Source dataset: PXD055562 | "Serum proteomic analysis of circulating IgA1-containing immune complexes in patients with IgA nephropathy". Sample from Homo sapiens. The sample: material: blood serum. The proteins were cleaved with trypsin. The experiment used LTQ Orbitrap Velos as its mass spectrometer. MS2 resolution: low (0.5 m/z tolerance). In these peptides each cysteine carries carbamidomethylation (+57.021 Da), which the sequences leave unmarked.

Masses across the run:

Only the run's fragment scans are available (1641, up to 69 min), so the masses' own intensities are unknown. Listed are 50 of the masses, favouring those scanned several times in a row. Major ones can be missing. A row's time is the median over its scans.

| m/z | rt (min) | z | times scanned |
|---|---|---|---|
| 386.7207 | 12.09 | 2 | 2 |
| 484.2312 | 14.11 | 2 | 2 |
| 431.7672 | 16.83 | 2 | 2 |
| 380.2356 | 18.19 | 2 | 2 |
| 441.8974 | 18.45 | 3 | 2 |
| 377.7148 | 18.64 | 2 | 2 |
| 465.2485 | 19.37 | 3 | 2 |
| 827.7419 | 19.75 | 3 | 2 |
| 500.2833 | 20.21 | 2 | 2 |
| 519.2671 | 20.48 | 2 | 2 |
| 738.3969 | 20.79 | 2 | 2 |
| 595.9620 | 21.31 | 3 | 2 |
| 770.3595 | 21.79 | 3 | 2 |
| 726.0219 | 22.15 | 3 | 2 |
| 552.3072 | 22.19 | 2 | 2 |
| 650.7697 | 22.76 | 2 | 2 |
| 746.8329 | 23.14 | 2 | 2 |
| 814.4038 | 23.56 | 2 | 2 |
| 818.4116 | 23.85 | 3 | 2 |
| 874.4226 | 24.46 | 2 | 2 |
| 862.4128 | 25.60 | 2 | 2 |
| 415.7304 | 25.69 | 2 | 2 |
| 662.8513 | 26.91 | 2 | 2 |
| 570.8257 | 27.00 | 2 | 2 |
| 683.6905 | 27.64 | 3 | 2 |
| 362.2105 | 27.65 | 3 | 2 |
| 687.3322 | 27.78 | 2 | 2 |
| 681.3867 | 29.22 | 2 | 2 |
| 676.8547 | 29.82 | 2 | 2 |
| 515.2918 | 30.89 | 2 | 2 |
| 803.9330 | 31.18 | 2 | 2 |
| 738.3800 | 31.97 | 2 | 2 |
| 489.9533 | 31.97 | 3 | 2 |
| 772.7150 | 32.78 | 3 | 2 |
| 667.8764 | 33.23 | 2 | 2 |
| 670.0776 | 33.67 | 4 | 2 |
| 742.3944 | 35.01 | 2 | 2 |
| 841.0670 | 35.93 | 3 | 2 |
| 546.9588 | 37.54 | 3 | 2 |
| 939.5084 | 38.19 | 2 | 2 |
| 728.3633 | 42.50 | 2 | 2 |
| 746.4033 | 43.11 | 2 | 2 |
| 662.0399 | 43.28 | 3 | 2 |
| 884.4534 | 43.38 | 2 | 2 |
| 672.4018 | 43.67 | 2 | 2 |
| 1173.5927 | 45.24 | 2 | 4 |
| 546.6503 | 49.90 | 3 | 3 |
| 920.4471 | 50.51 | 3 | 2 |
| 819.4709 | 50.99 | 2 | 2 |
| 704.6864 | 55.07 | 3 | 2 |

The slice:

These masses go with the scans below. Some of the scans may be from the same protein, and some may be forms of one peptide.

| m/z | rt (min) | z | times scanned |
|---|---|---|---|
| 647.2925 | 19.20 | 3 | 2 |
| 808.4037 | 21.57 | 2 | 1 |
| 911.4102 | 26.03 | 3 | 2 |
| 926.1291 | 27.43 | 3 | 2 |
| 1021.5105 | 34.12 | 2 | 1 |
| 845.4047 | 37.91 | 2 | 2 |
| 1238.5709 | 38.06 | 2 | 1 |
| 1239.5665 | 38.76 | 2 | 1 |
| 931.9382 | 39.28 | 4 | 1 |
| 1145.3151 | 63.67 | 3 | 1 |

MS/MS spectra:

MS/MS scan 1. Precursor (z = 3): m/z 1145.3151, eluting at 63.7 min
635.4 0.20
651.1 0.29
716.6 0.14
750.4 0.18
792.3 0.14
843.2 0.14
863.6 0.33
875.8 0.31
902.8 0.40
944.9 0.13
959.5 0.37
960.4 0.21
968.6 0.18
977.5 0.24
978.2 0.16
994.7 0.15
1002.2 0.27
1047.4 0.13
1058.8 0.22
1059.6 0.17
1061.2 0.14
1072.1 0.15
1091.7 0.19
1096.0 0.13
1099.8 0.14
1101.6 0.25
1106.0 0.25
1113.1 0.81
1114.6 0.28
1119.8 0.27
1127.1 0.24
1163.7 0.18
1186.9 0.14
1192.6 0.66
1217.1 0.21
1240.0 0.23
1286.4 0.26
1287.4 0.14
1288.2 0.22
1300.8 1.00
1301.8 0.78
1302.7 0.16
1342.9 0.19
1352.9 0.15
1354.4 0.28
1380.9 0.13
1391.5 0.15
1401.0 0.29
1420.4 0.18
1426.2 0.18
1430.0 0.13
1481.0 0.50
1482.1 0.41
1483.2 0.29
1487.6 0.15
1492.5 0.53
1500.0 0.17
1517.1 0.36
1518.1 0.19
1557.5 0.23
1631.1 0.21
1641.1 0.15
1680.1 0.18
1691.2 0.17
Proposed peptide: TLADLTLLDSPIKVPLLLSEPIN(+0.98)IIDALEM(+15.99)R
Probability: 0.80
Other possibilities: something else - 0.20
Protein: Apolipoprotein B-100 (APOB, P04114), if the peptide is right
Marked peaks:
635.4 0.20 "y(5)"
651.1 0.29 "n/a"
716.6 0.14 "n/a"
750.4 0.18 "y(6)"
792.3 0.14 "n/a"
843.2 0.14 "n/a"
863.6 0.33 "y(7)"
875.8 0.31 "n/a"
902.8 0.40 "b(17)++"
944.9 0.13 "n/a"
959.5 0.37 "b(18)++"
960.4 0.21 "n/a"
968.6 0.18 "n/a"
977.5 0.24 "n/a"
978.2 0.16 "n/a"
994.7 0.15 "n/a"
1002.2 0.27 "n/a"
1047.4 0.13 "n/a"
1058.8 0.22 "n/a"
1059.6 0.17 "n/a"
1061.2 0.14 "n/a"
1072.1 0.15 "n/a"
1091.7 0.19 "y(9)"
1096.0 0.13 "n/a"
1099.8 0.14 "n/a"
1101.6 0.25 "n/a"
1106.0 0.25 "n/a"
1113.1 0.81 "n/a"
1114.6 0.28 "n/a"
1119.8 0.27 "n/a"
1127.1 0.24 "n/a"
1163.7 0.18 "n/a"
1186.9 0.14 "n/a"
1192.6 0.66 "n/a"
1217.1 0.21 "n/a"
1240.0 0.23 "y(22)++"
1286.4 0.26 "b(24)++"
1287.4 0.14 "n/a"
1288.2 0.22 "n/a"
1300.8 1.00 "n/a"
1301.8 0.78 "n/a"
1302.7 0.16 "n/a"
1342.9 0.19 "b(25)++"
1352.9 0.15 "n/a"
1354.4 0.28 "n/a"
1380.9 0.13 "n/a"
1391.5 0.15 "b(26)-H2O++"
1401.0 0.29 "n/a"
1420.4 0.18 "n/a"
1426.2 0.18 "n/a"
1430.0 0.13 "n/a"
1481.0 0.50 "b(14)"
1482.1 0.41 "b(14) M+1"
1483.2 0.29 "n/a"
1487.6 0.15 "n/a"
1492.5 0.53 "b(28)++"
1500.0 0.17 "n/a"
1517.1 0.36 "n/a"
1518.1 0.19 "n/a"
1557.5 0.23 "n/a"
1631.1 0.21 "n/a"
1641.1 0.15 "n/a"
1680.1 0.18 "n/a"
1691.2 0.17 "b(16)"

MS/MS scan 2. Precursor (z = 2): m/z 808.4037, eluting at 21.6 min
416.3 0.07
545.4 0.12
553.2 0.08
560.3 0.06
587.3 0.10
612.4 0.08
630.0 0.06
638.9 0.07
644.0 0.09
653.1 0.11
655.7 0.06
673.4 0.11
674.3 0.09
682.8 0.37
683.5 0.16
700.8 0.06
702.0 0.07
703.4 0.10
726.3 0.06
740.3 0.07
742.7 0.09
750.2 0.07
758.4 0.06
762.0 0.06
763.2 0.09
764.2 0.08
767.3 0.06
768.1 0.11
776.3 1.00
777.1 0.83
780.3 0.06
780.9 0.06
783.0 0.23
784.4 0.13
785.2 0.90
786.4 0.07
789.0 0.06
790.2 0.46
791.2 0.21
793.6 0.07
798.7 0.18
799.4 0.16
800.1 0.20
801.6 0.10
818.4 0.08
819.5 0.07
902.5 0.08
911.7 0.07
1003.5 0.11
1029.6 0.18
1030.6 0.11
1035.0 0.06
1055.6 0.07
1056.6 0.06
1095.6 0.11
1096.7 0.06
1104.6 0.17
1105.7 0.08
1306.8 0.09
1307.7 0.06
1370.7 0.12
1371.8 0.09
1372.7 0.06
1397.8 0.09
Proposed peptide: RLM(+15.99)QCLPNPEDVK
Probability: 0.90
Other possibilities: none in contention
Protein: C4b-binding protein alpha chain (C4BPA, P04003)
Marked peaks:
416.3 0.07 "n/a"
545.4 0.12 "b(4)"
553.2 0.08 "n/a"
560.3 0.06 "n/a"
587.3 0.10 "y(5)"
612.4 0.08 "n/a"
630.0 0.06 "n/a"
638.9 0.07 "n/a"
644.0 0.09 "n/a"
653.1 0.11 "n/a"
655.7 0.06 "n/a"
673.4 0.11 "n/a"
674.3 0.09 "n/a"
682.8 0.37 "n/a"
683.5 0.16 "y(6)-H2O"
700.8 0.06 "n/a"
702.0 0.07 "n/a"
703.4 0.10 "n/a"
726.3 0.06 "n/a"
740.3 0.07 "n/a"
742.7 0.09 "n/a"
750.2 0.07 "n/a"
758.4 0.06 "n/a"
762.0 0.06 "n/a"
763.2 0.09 "n/a"
764.2 0.08 "n/a"
767.3 0.06 "n/a"
768.1 0.11 "n/a"
776.3 1.00 "n/a"
777.1 0.83 "n/a"
780.3 0.06 "n/a"
780.9 0.06 "n/a"
783.0 0.23 "n/a"
784.4 0.13 "n/a"
785.2 0.90 "n/a"
786.4 0.07 "n/a"
789.0 0.06 "n/a"
790.2 0.46 "n/a"
791.2 0.21 "n/a"
793.6 0.07 "n/a"
798.7 0.18 "n/a"
799.4 0.16 "precursor-H2O++"
800.1 0.20 "n/a"
801.6 0.10 "n/a"
818.4 0.08 "b(6)"
819.5 0.07 "n/a"
902.5 0.08 "n/a"
911.7 0.07 "y(8)"
1003.5 0.11 "n/a"
1029.6 0.18 "b(8)"
1030.6 0.11 "b(8) M+1"
1035.0 0.06 "n/a"
1055.6 0.07 "n/a"
1056.6 0.06 "n/a"
1095.6 0.11 "n/a"
1096.7 0.06 "n/a"
1104.6 0.17 "n/a"
1105.7 0.08 "n/a"
1306.8 0.09 "n/a"
1307.7 0.06 "n/a"
1370.7 0.12 "b(11)"
1371.8 0.09 "b(11) M+1"
1372.7 0.06 "n/a"
1397.8 0.09 "n/a"

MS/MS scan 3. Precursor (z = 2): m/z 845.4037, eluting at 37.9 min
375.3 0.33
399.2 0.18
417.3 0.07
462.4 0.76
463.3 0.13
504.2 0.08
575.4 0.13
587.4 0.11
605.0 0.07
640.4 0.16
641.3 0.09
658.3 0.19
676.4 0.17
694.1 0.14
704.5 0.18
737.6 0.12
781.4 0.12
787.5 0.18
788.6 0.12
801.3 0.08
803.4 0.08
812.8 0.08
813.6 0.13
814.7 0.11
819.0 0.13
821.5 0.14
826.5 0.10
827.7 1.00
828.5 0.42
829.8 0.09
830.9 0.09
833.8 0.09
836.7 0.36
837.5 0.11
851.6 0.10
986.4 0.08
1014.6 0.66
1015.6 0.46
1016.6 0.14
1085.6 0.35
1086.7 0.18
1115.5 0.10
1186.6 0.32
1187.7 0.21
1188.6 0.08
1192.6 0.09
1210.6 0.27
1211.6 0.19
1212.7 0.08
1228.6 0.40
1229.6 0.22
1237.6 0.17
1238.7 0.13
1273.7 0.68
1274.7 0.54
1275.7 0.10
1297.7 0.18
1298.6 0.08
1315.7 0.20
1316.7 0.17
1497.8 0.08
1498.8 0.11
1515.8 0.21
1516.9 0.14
Proposed peptide: N(+0.98)TSISTAYM(+15.99)ELSSLR
Probability: 0.98
Other possibilities: none in contention
Protein: Immunoglobulin heavy variable 1-8 (IGHV1-8, P0DP01)
Marked peaks:
375.3 0.33 "y(3)"
399.2 0.18 "b(4)-H2O"
417.3 0.07 "b(4)"
462.4 0.76 "y(4)"
463.3 0.13 "y(4) M+1"
504.2 0.08 "b(5)"
575.4 0.13 "y(5)"
587.4 0.11 "b(6)-H2O"
605.0 0.07 "n/a"
640.4 0.16 "n/a"
641.3 0.09 "n/a"
658.3 0.19 "b(7)-H2O"
676.4 0.17 "b(7)"
694.1 0.14 "y(12)++"
704.5 0.18 "y(6)"
737.6 0.12 "y(13)++"
781.4 0.12 "n/a"
787.5 0.18 "n/a"
788.6 0.12 "n/a"
801.3 0.08 "n/a"
803.4 0.08 "n/a"
812.8 0.08 "n/a"
813.6 0.13 "n/a"
814.7 0.11 "n/a"
819.0 0.13 "n/a"
821.5 0.14 "b(8)-H2O"
826.5 0.10 "n/a"
827.7 1.00 "n/a"
828.5 0.42 "n/a"
829.8 0.09 "n/a"
830.9 0.09 "n/a"
833.8 0.09 "n/a"
836.7 0.36 "precursor-H2O++"
837.5 0.11 "n/a"
851.6 0.10 "y(7)"
986.4 0.08 "b(9)"
1014.6 0.66 "y(8)"
1015.6 0.46 "y(8) M+1"
1016.6 0.14 "n/a"
1085.6 0.35 "y(9)"
1086.7 0.18 "y(9) M+1"
1115.5 0.10 "b(10)"
1186.6 0.32 "y(10)"
1187.7 0.21 "y(10) M+1"
1188.6 0.08 "n/a"
1192.6 0.09 "n/a"
1210.6 0.27 "b(11)-H2O"
1211.6 0.19 "n/a"
1212.7 0.08 "n/a"
1228.6 0.40 "b(11)"
1229.6 0.22 "b(11) M+1"
1237.6 0.17 "n/a"
1238.7 0.13 "n/a"
1273.7 0.68 "y(11)"
1274.7 0.54 "y(11) M+1"
1275.7 0.10 "n/a"
1297.7 0.18 "b(12)-H2O"
1298.6 0.08 "n/a"
1315.7 0.20 "b(12)"
1316.7 0.17 "b(12) M+1"
1497.8 0.08 "b(14)-H2O"
1498.8 0.11 "b(14)-NH3"
1515.8 0.21 "b(14)"
1516.9 0.14 "b(14) M+1"

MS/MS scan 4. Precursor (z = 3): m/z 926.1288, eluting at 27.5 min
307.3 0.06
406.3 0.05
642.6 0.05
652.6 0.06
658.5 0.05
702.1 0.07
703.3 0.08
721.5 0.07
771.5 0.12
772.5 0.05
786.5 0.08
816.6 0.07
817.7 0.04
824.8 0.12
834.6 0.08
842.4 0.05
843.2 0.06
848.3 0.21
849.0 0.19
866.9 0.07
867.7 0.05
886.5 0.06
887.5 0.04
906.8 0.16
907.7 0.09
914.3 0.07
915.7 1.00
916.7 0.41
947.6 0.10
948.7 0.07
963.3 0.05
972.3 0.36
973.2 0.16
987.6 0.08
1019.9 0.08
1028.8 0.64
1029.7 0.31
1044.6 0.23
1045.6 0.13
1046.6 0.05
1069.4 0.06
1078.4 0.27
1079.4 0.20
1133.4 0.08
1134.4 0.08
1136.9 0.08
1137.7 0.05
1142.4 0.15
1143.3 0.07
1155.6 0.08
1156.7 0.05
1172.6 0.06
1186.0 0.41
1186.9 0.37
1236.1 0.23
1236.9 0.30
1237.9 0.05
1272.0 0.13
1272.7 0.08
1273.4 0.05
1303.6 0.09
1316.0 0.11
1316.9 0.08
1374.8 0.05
Proposed peptide: YAATSQVLLPSKDVMQGTDEHVVCK
Probability: 0.99
Other possibilities: none in contention
Protein: Immunoglobulin heavy constant mu (IGHM, P01871)
Marked peaks:
307.3 0.06 "y(2)"
406.3 0.05 "y(3)"
642.6 0.05 "y(5)"
652.6 0.06 "y(11)++"
658.5 0.05 "n/a"
702.1 0.07 "y(12)++"
703.3 0.08 "n/a"
721.5 0.07 "b(7)"
771.5 0.12 "y(6)"
772.5 0.05 "y(6) M+1"
786.5 0.08 "n/a"
816.6 0.07 "b(8)-H2O"
817.7 0.04 "n/a"
824.8 0.12 "y(22)+++"
834.6 0.08 "b(8)"
842.4 0.05 "n/a"
843.2 0.06 "n/a"
848.3 0.21 "y(23)+++"
849.0 0.19 "n/a"
866.9 0.07 "n/a"
867.7 0.05 "n/a"
886.5 0.06 "y(7)"
887.5 0.04 "n/a"
906.8 0.16 "n/a"
907.7 0.09 "n/a"
914.3 0.07 "n/a"
915.7 1.00 "y(16)++"
916.7 0.41 "n/a"
947.6 0.10 "b(9)"
948.7 0.07 "b(9) M+1"
963.3 0.05 "n/a"
972.3 0.36 "y(17)++"
973.2 0.16 "n/a"
987.6 0.08 "y(8)"
1019.9 0.08 "y(18)-H2O++ or y(18)-NH3++"
1028.8 0.64 "y(18)++"
1029.7 0.31 "n/a"
1044.6 0.23 "y(9) or b(10)"
1045.6 0.13 "n/a"
1046.6 0.05 "n/a"
1069.4 0.06 "n/a"
1078.4 0.27 "y(19)++"
1079.4 0.20 "n/a"
1133.4 0.08 "n/a"
1134.4 0.08 "n/a"
1136.9 0.08 "b(21)++"
1137.7 0.05 "n/a"
1142.4 0.15 "y(20)++"
1143.3 0.07 "n/a"
1155.6 0.08 "y(10)-NH3"
1156.7 0.05 "y(10)-NH3 M+1"
1172.6 0.06 "y(10)"
1186.0 0.41 "y(21)++ or b(22)++"
1186.9 0.37 "n/a"
1236.1 0.23 "b(23)++ or y(22)++"
1236.9 0.30 "n/a"
1237.9 0.05 "n/a"
1272.0 0.13 "y(23)++"
1272.7 0.08 "n/a"
1273.4 0.05 "n/a"
1303.6 0.09 "y(11)"
1316.0 0.11 "b(24)++"
1316.9 0.08 "n/a"
1374.8 0.05 "b(13)"

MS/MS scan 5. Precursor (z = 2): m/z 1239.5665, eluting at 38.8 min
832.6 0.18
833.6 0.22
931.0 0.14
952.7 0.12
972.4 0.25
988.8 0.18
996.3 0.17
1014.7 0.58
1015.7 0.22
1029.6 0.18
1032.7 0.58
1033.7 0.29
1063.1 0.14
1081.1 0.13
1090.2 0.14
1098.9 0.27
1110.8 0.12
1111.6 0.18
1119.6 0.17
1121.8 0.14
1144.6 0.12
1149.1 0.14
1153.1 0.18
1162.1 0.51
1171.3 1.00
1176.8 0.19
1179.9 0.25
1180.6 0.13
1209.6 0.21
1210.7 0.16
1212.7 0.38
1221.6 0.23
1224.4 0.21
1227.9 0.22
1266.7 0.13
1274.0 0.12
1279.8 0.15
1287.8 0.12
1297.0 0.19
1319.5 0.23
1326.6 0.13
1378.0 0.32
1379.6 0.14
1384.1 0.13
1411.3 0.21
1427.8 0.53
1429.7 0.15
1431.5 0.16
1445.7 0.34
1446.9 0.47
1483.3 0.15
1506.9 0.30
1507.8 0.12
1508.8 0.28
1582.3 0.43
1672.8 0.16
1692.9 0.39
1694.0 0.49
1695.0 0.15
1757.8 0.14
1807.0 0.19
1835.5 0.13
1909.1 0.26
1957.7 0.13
Proposed peptide: unknown

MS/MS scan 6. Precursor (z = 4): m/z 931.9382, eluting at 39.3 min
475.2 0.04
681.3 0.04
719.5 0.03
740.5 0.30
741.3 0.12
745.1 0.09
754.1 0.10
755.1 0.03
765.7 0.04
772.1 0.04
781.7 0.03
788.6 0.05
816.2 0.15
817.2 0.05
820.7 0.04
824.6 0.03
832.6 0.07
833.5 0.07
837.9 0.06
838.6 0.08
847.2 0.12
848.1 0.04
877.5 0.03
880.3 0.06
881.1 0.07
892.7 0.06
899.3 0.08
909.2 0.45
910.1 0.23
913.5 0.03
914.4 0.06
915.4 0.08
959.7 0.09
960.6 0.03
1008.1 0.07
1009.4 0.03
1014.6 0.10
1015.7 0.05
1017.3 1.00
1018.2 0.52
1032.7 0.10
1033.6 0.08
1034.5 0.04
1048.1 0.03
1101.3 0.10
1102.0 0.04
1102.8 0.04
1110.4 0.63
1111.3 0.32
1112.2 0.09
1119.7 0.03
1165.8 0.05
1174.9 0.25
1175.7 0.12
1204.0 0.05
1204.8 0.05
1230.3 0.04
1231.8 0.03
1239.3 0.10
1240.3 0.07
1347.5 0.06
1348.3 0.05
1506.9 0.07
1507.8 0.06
Proposed peptide: YFAHSILTVSEEEWN(+0.98)TGETYTCVVAHEALPNR
Probability: 0.60
Other possibilities: YFAHSILTVSEEEWNTGETYTCVVAHEALPN(+0.98)R - 0.20; something else - 0.20
Too few site-determining ions to place the modification firmly.
Protein: Immunoglobulin heavy constant mu (IGHM, P01871), if the peptide is right
Marked peaks (first sequence):
475.2 0.04 "n/a"
681.3 0.04 "n/a"
719.5 0.03 "b(6)"
740.5 0.30 "y(19)+++"
741.3 0.12 "n/a"
745.1 0.09 "b(13)-H2O++"
754.1 0.10 "b(13)++"
755.1 0.03 "n/a"
765.7 0.04 "n/a"
772.1 0.04 "n/a"
781.7 0.03 "n/a"
788.6 0.05 "n/a"
816.2 0.15 "y(14)++"
817.2 0.05 "n/a"
820.7 0.04 "n/a"
824.6 0.03 "n/a"
832.6 0.07 "b(7)"
833.5 0.07 "n/a"
837.9 0.06 "n/a"
838.6 0.08 "n/a"
847.2 0.12 "b(14)++"
848.1 0.04 "n/a"
877.5 0.03 "n/a"
880.3 0.06 "n/a"
881.1 0.07 "n/a"
892.7 0.06 "n/a"
899.3 0.08 "n/a"
909.2 0.45 "y(16)++"
910.1 0.23 "n/a"
913.5 0.03 "n/a"
914.4 0.06 "n/a"
915.4 0.08 "b(8)-H2O"
959.7 0.09 "y(17)++"
960.6 0.03 "n/a"
1008.1 0.07 "n/a"
1009.4 0.03 "n/a"
1014.6 0.10 "b(9)-H2O"
1015.7 0.05 "b(9)-H2O M+1"
1017.3 1.00 "y(18)++"
1018.2 0.52 "n/a"
1032.7 0.10 "b(9)"
1033.6 0.08 "b(9) M+1"
1034.5 0.04 "n/a"
1048.1 0.03 "b(18)++"
1101.3 0.10 "n/a"
1102.0 0.04 "n/a"
1102.8 0.04 "n/a"
1110.4 0.63 "y(19)++"
1111.3 0.32 "n/a"
1112.2 0.09 "n/a"
1119.7 0.03 "b(10)"
1165.8 0.05 "n/a"
1174.9 0.25 "y(20)++"
1175.7 0.12 "n/a"
1204.0 0.05 "n/a"
1204.8 0.05 "n/a"
1230.3 0.04 "n/a"
1231.8 0.03 "n/a"
1239.3 0.10 "y(21)++"
1240.3 0.07 "n/a"
1347.5 0.06 "n/a"
1348.3 0.05 "n/a"
1506.9 0.07 "b(13)"
1507.8 0.06 "b(13) M+1"

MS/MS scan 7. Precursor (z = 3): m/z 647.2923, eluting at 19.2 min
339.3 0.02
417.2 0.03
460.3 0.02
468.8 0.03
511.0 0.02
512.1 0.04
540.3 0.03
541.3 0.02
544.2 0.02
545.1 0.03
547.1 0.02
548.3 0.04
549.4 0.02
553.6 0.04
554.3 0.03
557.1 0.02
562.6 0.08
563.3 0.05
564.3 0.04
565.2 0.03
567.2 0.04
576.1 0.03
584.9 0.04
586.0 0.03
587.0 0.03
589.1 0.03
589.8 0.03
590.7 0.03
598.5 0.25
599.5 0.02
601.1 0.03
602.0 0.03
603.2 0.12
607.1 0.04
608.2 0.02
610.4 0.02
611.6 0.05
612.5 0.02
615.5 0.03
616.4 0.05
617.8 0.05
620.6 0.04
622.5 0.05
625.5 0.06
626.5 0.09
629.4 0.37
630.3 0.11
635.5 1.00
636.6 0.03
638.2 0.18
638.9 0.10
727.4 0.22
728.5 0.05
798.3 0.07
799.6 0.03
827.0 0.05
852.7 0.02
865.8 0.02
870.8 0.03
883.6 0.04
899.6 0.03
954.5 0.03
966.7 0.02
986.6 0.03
Proposed peptide: VTM(+15.99)TTDTSTSTAYM(+15.99)ELR
Probability: 0.99
Other possibilities: none in contention
Protein: Immunoglobulin heavy variable 1-18 (IGHV1-18, A0A0C4DH31)
Marked peaks:
339.3 0.02 "n/a"
417.2 0.03 "y(3)"
460.3 0.02 "n/a"
468.8 0.03 "n/a"
511.0 0.02 "n/a"
512.1 0.04 "n/a"
540.3 0.03 "n/a"
541.3 0.02 "n/a"
544.2 0.02 "n/a"
545.1 0.03 "n/a"
547.1 0.02 "n/a"
548.3 0.04 "n/a"
549.4 0.02 "n/a"
553.6 0.04 "n/a"
554.3 0.03 "n/a"
557.1 0.02 "n/a"
562.6 0.08 "b(11)-H2O++"
563.3 0.05 "n/a"
564.3 0.04 "n/a"
565.2 0.03 "n/a"
567.2 0.04 "n/a"
576.1 0.03 "n/a"
584.9 0.04 "n/a"
586.0 0.03 "n/a"
587.0 0.03 "n/a"
589.1 0.03 "n/a"
589.8 0.03 "n/a"
590.7 0.03 "n/a"
598.5 0.25 "b(12)-H2O++"
599.5 0.02 "n/a"
601.1 0.03 "n/a"
602.0 0.03 "n/a"
603.2 0.12 "n/a"
607.1 0.04 "n/a"
608.2 0.02 "n/a"
610.4 0.02 "n/a"
611.6 0.05 "n/a"
612.5 0.02 "n/a"
615.5 0.03 "n/a"
616.4 0.05 "n/a"
617.8 0.05 "n/a"
620.6 0.04 "n/a"
622.5 0.05 "n/a"
625.5 0.06 "n/a"
626.5 0.09 "n/a"
629.4 0.37 "y(11)-H2O++"
630.3 0.11 "n/a"
635.5 1.00 "n/a"
636.6 0.03 "n/a"
638.2 0.18 "y(11)++"
638.9 0.10 "n/a"
727.4 0.22 "y(5)"
728.5 0.05 "y(5) M+1"
798.3 0.07 "y(6)"
799.6 0.03 "n/a"
827.0 0.05 "n/a"
852.7 0.02 "n/a"
865.8 0.02 "n/a"
870.8 0.03 "n/a"
883.6 0.04 "n/a"
899.6 0.03 "n/a"
954.5 0.03 "b(9)"
966.7 0.02 "n/a"
986.6 0.03 "n/a"

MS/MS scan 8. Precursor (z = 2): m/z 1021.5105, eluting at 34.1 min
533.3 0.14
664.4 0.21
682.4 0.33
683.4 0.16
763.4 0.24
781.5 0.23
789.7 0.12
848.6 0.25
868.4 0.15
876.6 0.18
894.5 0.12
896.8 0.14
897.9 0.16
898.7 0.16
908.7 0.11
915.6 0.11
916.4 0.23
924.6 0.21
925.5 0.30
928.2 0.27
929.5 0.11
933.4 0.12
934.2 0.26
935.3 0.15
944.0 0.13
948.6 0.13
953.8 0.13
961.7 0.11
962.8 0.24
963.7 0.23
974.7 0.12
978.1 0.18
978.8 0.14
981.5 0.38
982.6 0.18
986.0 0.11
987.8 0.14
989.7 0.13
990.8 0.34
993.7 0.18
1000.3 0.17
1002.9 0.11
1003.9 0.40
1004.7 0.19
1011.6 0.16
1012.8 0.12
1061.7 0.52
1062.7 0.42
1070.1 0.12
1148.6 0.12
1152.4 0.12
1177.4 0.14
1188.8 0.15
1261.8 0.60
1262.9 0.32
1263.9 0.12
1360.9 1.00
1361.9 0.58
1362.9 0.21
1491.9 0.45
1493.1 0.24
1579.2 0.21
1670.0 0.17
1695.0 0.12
Proposed peptide: STGKPTLYNVSLVMSDTAGT
Probability: 0.99
Other possibilities: none in contention
Protein: Immunoglobulin mu heavy chain (P0DOX6)
Marked peaks:
533.3 0.14 "n/a"
664.4 0.21 "y(7)-H2O"
682.4 0.33 "y(7)"
683.4 0.16 "y(7) M+1"
763.4 0.24 "n/a"
781.5 0.23 "y(8)"
789.7 0.12 "n/a"
848.6 0.25 "b(8)"
868.4 0.15 "n/a"
876.6 0.18 "n/a"
894.5 0.12 "y(9)"
896.8 0.14 "n/a"
897.9 0.16 "n/a"
898.7 0.16 "n/a"
908.7 0.11 "n/a"
915.6 0.11 "n/a"
916.4 0.23 "n/a"
924.6 0.21 "n/a"
925.5 0.30 "n/a"
928.2 0.27 "n/a"
929.5 0.11 "n/a"
933.4 0.12 "n/a"
934.2 0.26 "n/a"
935.3 0.15 "n/a"
944.0 0.13 "n/a"
948.6 0.13 "n/a"
953.8 0.13 "n/a"
961.7 0.11 "n/a"
962.8 0.24 "n/a"
963.7 0.23 "n/a"
974.7 0.12 "n/a"
978.1 0.18 "y(19)++"
978.8 0.14 "n/a"
981.5 0.38 "y(10)"
982.6 0.18 "y(10) M+1"
986.0 0.11 "n/a"
987.8 0.14 "n/a"
989.7 0.13 "n/a"
990.8 0.34 "n/a"
993.7 0.18 "n/a"
1000.3 0.17 "n/a"
1002.9 0.11 "n/a"
1003.9 0.40 "n/a"
1004.7 0.19 "n/a"
1011.6 0.16 "n/a"
1012.8 0.12 "n/a"
1061.7 0.52 "b(10)"
1062.7 0.42 "b(10) M+1"
1070.1 0.12 "n/a"
1148.6 0.12 "n/a"
1152.4 0.12 "n/a"
1177.4 0.14 "n/a"
1188.8 0.15 "n/a"
1261.8 0.60 "b(12)"
1262.9 0.32 "b(12) M+1"
1263.9 0.12 "n/a"
1360.9 1.00 "b(13)"
1361.9 0.58 "b(13) M+1"
1362.9 0.21 "n/a"
1491.9 0.45 "b(14)"
1493.1 0.24 "b(14) M+1"
1579.2 0.21 "n/a"
1670.0 0.17 "n/a"
1695.0 0.12 "n/a"

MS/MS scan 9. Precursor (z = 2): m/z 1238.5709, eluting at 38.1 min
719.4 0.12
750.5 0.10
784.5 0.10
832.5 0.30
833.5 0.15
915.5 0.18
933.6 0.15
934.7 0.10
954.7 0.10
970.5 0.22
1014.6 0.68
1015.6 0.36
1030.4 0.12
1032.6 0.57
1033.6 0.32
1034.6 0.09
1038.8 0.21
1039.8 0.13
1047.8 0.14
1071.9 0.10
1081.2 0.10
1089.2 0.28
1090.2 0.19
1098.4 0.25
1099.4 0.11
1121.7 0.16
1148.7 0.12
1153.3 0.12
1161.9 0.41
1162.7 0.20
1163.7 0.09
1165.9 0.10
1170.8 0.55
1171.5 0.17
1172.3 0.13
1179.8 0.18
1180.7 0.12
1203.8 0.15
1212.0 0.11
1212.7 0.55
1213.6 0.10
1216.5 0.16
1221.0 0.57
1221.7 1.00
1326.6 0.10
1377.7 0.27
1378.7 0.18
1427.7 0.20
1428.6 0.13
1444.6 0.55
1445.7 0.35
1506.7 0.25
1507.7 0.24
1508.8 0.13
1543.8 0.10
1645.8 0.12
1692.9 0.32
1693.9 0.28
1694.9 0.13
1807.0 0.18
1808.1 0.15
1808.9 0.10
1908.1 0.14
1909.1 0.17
Proposed peptide: YFAHSILTVSEEEWNTGQTYT
Probability: 0.99
Other possibilities: none in contention
Protein: Immunoglobulin mu heavy chain (P0DOX6)
Marked peaks:
719.4 0.12 "b(6)"
750.5 0.10 "n/a"
784.5 0.10 "y(7)"
832.5 0.30 "b(7)"
833.5 0.15 "b(7) M+1"
915.5 0.18 "b(8)-H2O"
933.6 0.15 "b(8)"
934.7 0.10 "b(8) M+1"
954.7 0.10 "n/a"
970.5 0.22 "y(8)"
1014.6 0.68 "b(9)-H2O"
1015.6 0.36 "b(9)-H2O M+1"
1030.4 0.12 "n/a"
1032.6 0.57 "b(9)"
1033.6 0.32 "b(9) M+1"
1034.6 0.09 "n/a"
1038.8 0.21 "n/a"
1039.8 0.13 "n/a"
1047.8 0.14 "n/a"
1071.9 0.10 "n/a"
1081.2 0.10 "n/a"
1089.2 0.28 "n/a"
1090.2 0.19 "n/a"
1098.4 0.25 "n/a"
1099.4 0.11 "n/a"
1121.7 0.16 "n/a"
1148.7 0.12 "n/a"
1153.3 0.12 "n/a"
1161.9 0.41 "n/a"
1162.7 0.20 "n/a"
1163.7 0.09 "n/a"
1165.9 0.10 "n/a"
1170.8 0.55 "n/a"
1171.5 0.17 "n/a"
1172.3 0.13 "n/a"
1179.8 0.18 "n/a"
1180.7 0.12 "n/a"
1203.8 0.15 "n/a"
1212.0 0.11 "n/a"
1212.7 0.55 "n/a"
1213.6 0.10 "n/a"
1216.5 0.16 "n/a"
1221.0 0.57 "n/a"
1221.7 1.00 "n/a"
1326.6 0.10 "n/a"
1377.7 0.27 "b(12)"
1378.7 0.18 "b(12) M+1"
1427.7 0.20 "n/a"
1428.6 0.13 "n/a"
1444.6 0.55 "y(12)"
1445.7 0.35 "y(12) M+1"
1506.7 0.25 "b(13)"
1507.7 0.24 "b(13) M+1"
1508.8 0.13 "n/a"
1543.8 0.10 "y(13)"
1645.8 0.12 "n/a"
1692.9 0.32 "b(14)"
1693.9 0.28 "b(14) M+1"
1694.9 0.13 "n/a"
1807.0 0.18 "n/a"
1808.1 0.15 "n/a"
1808.9 0.10 "n/a"
1908.1 0.14 "b(16)"
1909.1 0.17 "b(16) M+1"

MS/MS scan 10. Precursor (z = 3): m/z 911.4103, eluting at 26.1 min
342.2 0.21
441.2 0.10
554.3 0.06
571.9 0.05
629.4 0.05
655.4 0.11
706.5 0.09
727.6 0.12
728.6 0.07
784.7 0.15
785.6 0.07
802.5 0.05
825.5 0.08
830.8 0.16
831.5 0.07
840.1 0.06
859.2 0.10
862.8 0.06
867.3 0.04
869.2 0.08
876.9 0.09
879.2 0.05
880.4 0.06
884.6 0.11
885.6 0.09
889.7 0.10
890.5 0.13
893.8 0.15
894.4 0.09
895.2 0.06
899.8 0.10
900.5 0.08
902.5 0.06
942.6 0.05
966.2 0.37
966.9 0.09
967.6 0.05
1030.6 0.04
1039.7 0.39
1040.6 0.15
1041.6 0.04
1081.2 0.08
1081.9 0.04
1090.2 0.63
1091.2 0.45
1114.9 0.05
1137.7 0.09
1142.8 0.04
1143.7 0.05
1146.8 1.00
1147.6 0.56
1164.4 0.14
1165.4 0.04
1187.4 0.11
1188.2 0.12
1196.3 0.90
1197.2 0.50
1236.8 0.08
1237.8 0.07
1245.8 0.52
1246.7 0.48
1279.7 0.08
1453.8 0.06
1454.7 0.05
Proposed peptide: NQVVLTM(+15.99)TNM(+15.99)DPVDTATYYCAHR
Probability: 0.99
Other possibilities: none in contention
Protein: Immunoglobulin heavy variable 2-5 (IGHV2-5, P01817)
Marked peaks:
342.2 0.21 "b(3)"
441.2 0.10 "b(4)"
554.3 0.06 "b(5)"
571.9 0.05 "y(9)++"
629.4 0.05 "y(10)++"
655.4 0.11 "b(6)"
706.5 0.09 "y(5)"
727.6 0.12 "y(12)++"
728.6 0.07 "n/a"
784.7 0.15 "y(13)++"
785.6 0.07 "n/a"
802.5 0.05 "b(7)"
825.5 0.08 "n/a"
830.8 0.16 "y(21)+++"
831.5 0.07 "n/a"
840.1 0.06 "n/a"
859.2 0.10 "n/a"
862.8 0.06 "n/a"
867.3 0.04 "n/a"
869.2 0.08 "y(6)"
876.9 0.09 "n/a"
879.2 0.05 "n/a"
880.4 0.06 "n/a"
884.6 0.11 "n/a"
885.6 0.09 "n/a"
889.7 0.10 "n/a"
890.5 0.13 "n/a"
893.8 0.15 "n/a"
894.4 0.09 "n/a"
895.2 0.06 "n/a"
899.8 0.10 "n/a"
900.5 0.08 "n/a"
902.5 0.06 "n/a"
942.6 0.05 "n/a"
966.2 0.37 "y(16)++"
966.9 0.09 "n/a"
967.6 0.05 "n/a"
1030.6 0.04 "y(17)-H2O++"
1039.7 0.39 "y(17)++"
1040.6 0.15 "n/a"
1041.6 0.04 "n/a"
1081.2 0.08 "n/a"
1081.9 0.04 "n/a"
1090.2 0.63 "y(18)++"
1091.2 0.45 "n/a"
1114.9 0.05 "n/a"
1137.7 0.09 "y(19)-H2O++"
1142.8 0.04 "n/a"
1143.7 0.05 "n/a"
1146.8 1.00 "y(19)++"
1147.6 0.56 "n/a"
1164.4 0.14 "b(10)"
1165.4 0.04 "b(10) M+1"
1187.4 0.11 "n/a"
1188.2 0.12 "n/a"
1196.3 0.90 "y(20)++"
1197.2 0.50 "n/a"
1236.8 0.08 "y(21)-H2O++"
1237.8 0.07 "n/a"
1245.8 0.52 "y(21)++"
1246.7 0.48 "n/a"
1279.7 0.08 "n/a"
1453.8 0.06 "y(12)"
1454.7 0.05 "y(12) M+1"

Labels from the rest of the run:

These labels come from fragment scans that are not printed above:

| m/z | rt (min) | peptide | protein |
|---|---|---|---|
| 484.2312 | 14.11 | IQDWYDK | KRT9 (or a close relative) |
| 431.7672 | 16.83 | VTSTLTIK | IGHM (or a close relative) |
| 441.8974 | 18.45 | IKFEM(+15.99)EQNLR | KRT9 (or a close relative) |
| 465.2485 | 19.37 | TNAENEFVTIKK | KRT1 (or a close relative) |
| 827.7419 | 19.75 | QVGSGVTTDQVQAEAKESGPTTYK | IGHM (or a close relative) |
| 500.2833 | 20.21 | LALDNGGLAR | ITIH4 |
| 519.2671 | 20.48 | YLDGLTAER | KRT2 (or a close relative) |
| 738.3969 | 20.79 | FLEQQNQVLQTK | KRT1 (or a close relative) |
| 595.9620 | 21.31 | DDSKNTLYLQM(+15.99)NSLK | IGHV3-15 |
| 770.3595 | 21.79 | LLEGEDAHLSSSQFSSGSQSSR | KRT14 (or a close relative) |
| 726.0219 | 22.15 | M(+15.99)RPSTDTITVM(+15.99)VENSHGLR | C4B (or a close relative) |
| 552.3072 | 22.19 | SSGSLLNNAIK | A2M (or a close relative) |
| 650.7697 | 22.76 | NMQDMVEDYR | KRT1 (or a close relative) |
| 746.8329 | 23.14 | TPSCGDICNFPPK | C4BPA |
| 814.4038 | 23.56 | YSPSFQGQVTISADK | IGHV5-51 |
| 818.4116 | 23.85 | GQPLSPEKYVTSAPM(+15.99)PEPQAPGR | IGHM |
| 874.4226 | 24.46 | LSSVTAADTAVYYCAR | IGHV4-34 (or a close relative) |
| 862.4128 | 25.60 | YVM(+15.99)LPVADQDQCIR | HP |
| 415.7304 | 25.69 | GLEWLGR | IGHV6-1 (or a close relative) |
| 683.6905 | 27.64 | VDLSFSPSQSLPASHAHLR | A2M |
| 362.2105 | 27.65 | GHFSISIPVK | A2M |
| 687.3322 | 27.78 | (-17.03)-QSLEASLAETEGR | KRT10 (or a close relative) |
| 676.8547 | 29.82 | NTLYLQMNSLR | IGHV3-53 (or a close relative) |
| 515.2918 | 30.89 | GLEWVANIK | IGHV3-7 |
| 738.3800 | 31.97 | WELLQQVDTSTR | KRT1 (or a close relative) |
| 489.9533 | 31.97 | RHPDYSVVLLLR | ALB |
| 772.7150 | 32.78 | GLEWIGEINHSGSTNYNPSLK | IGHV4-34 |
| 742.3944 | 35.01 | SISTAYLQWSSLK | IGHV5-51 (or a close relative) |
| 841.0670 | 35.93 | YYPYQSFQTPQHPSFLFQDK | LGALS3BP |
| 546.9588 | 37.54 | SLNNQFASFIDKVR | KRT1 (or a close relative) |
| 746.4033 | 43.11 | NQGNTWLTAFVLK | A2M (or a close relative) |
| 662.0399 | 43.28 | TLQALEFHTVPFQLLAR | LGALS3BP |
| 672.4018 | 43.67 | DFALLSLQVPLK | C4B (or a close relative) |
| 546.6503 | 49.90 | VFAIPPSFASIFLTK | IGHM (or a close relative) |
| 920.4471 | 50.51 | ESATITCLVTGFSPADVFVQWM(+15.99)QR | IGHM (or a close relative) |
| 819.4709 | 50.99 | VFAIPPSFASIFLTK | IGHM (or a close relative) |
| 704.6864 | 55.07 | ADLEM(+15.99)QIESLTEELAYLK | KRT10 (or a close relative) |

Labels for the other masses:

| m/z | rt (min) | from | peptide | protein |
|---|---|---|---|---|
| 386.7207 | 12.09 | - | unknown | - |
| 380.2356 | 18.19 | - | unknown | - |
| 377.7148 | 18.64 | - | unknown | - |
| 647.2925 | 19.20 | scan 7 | VTM(+15.99)TTDTSTSTAYM(+15.99)ELR | IGHV1-18 |
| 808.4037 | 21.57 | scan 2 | RLM(+15.99)QCLPNPEDVK | C4BPA |
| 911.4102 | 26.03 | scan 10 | NQVVLTM(+15.99)TNM(+15.99)DPVDTATYYCAHR | IGHV2-5 |
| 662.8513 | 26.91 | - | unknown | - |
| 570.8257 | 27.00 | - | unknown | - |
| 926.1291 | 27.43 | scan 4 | YAATSQVLLPSKDVMQGTDEHVVCK | IGHM |
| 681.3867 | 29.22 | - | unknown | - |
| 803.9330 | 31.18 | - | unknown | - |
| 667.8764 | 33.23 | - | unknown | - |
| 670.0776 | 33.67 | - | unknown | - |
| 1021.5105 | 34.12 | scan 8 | STGKPTLYNVSLVMSDTAGT | Immunoglobulin mu heavy chain (P0DOX6) |
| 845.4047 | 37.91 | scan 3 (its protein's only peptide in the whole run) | N(+0.98)TSISTAYM(+15.99)ELSSLR | IGHV1-8 (rests on one peptide) |
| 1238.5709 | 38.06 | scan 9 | YFAHSILTVSEEEWNTGQTYT | Immunoglobulin mu heavy chain (P0DOX6) |
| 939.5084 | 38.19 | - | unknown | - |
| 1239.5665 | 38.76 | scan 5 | unknown | - |
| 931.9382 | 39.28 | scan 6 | YFAHSILTVSEEEWN(+0.98)TGETYTCVVAHEALPNR (uncertain) | IGHM, if the peptide is right |
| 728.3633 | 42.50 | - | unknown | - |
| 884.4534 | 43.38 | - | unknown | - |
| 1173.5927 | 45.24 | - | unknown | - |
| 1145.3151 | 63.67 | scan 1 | TLADLTLLDSPIKVPLLLSEPIN(+0.98)IIDALEM(+15.99)R (uncertain) | APOB, if the peptide is right |

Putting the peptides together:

- Scans 8 and 9: 2 peptides of Immunoglobulin mu heavy chain (P0DOX6). These scans cover residues 515-535 and 555-574 of its 576 residues.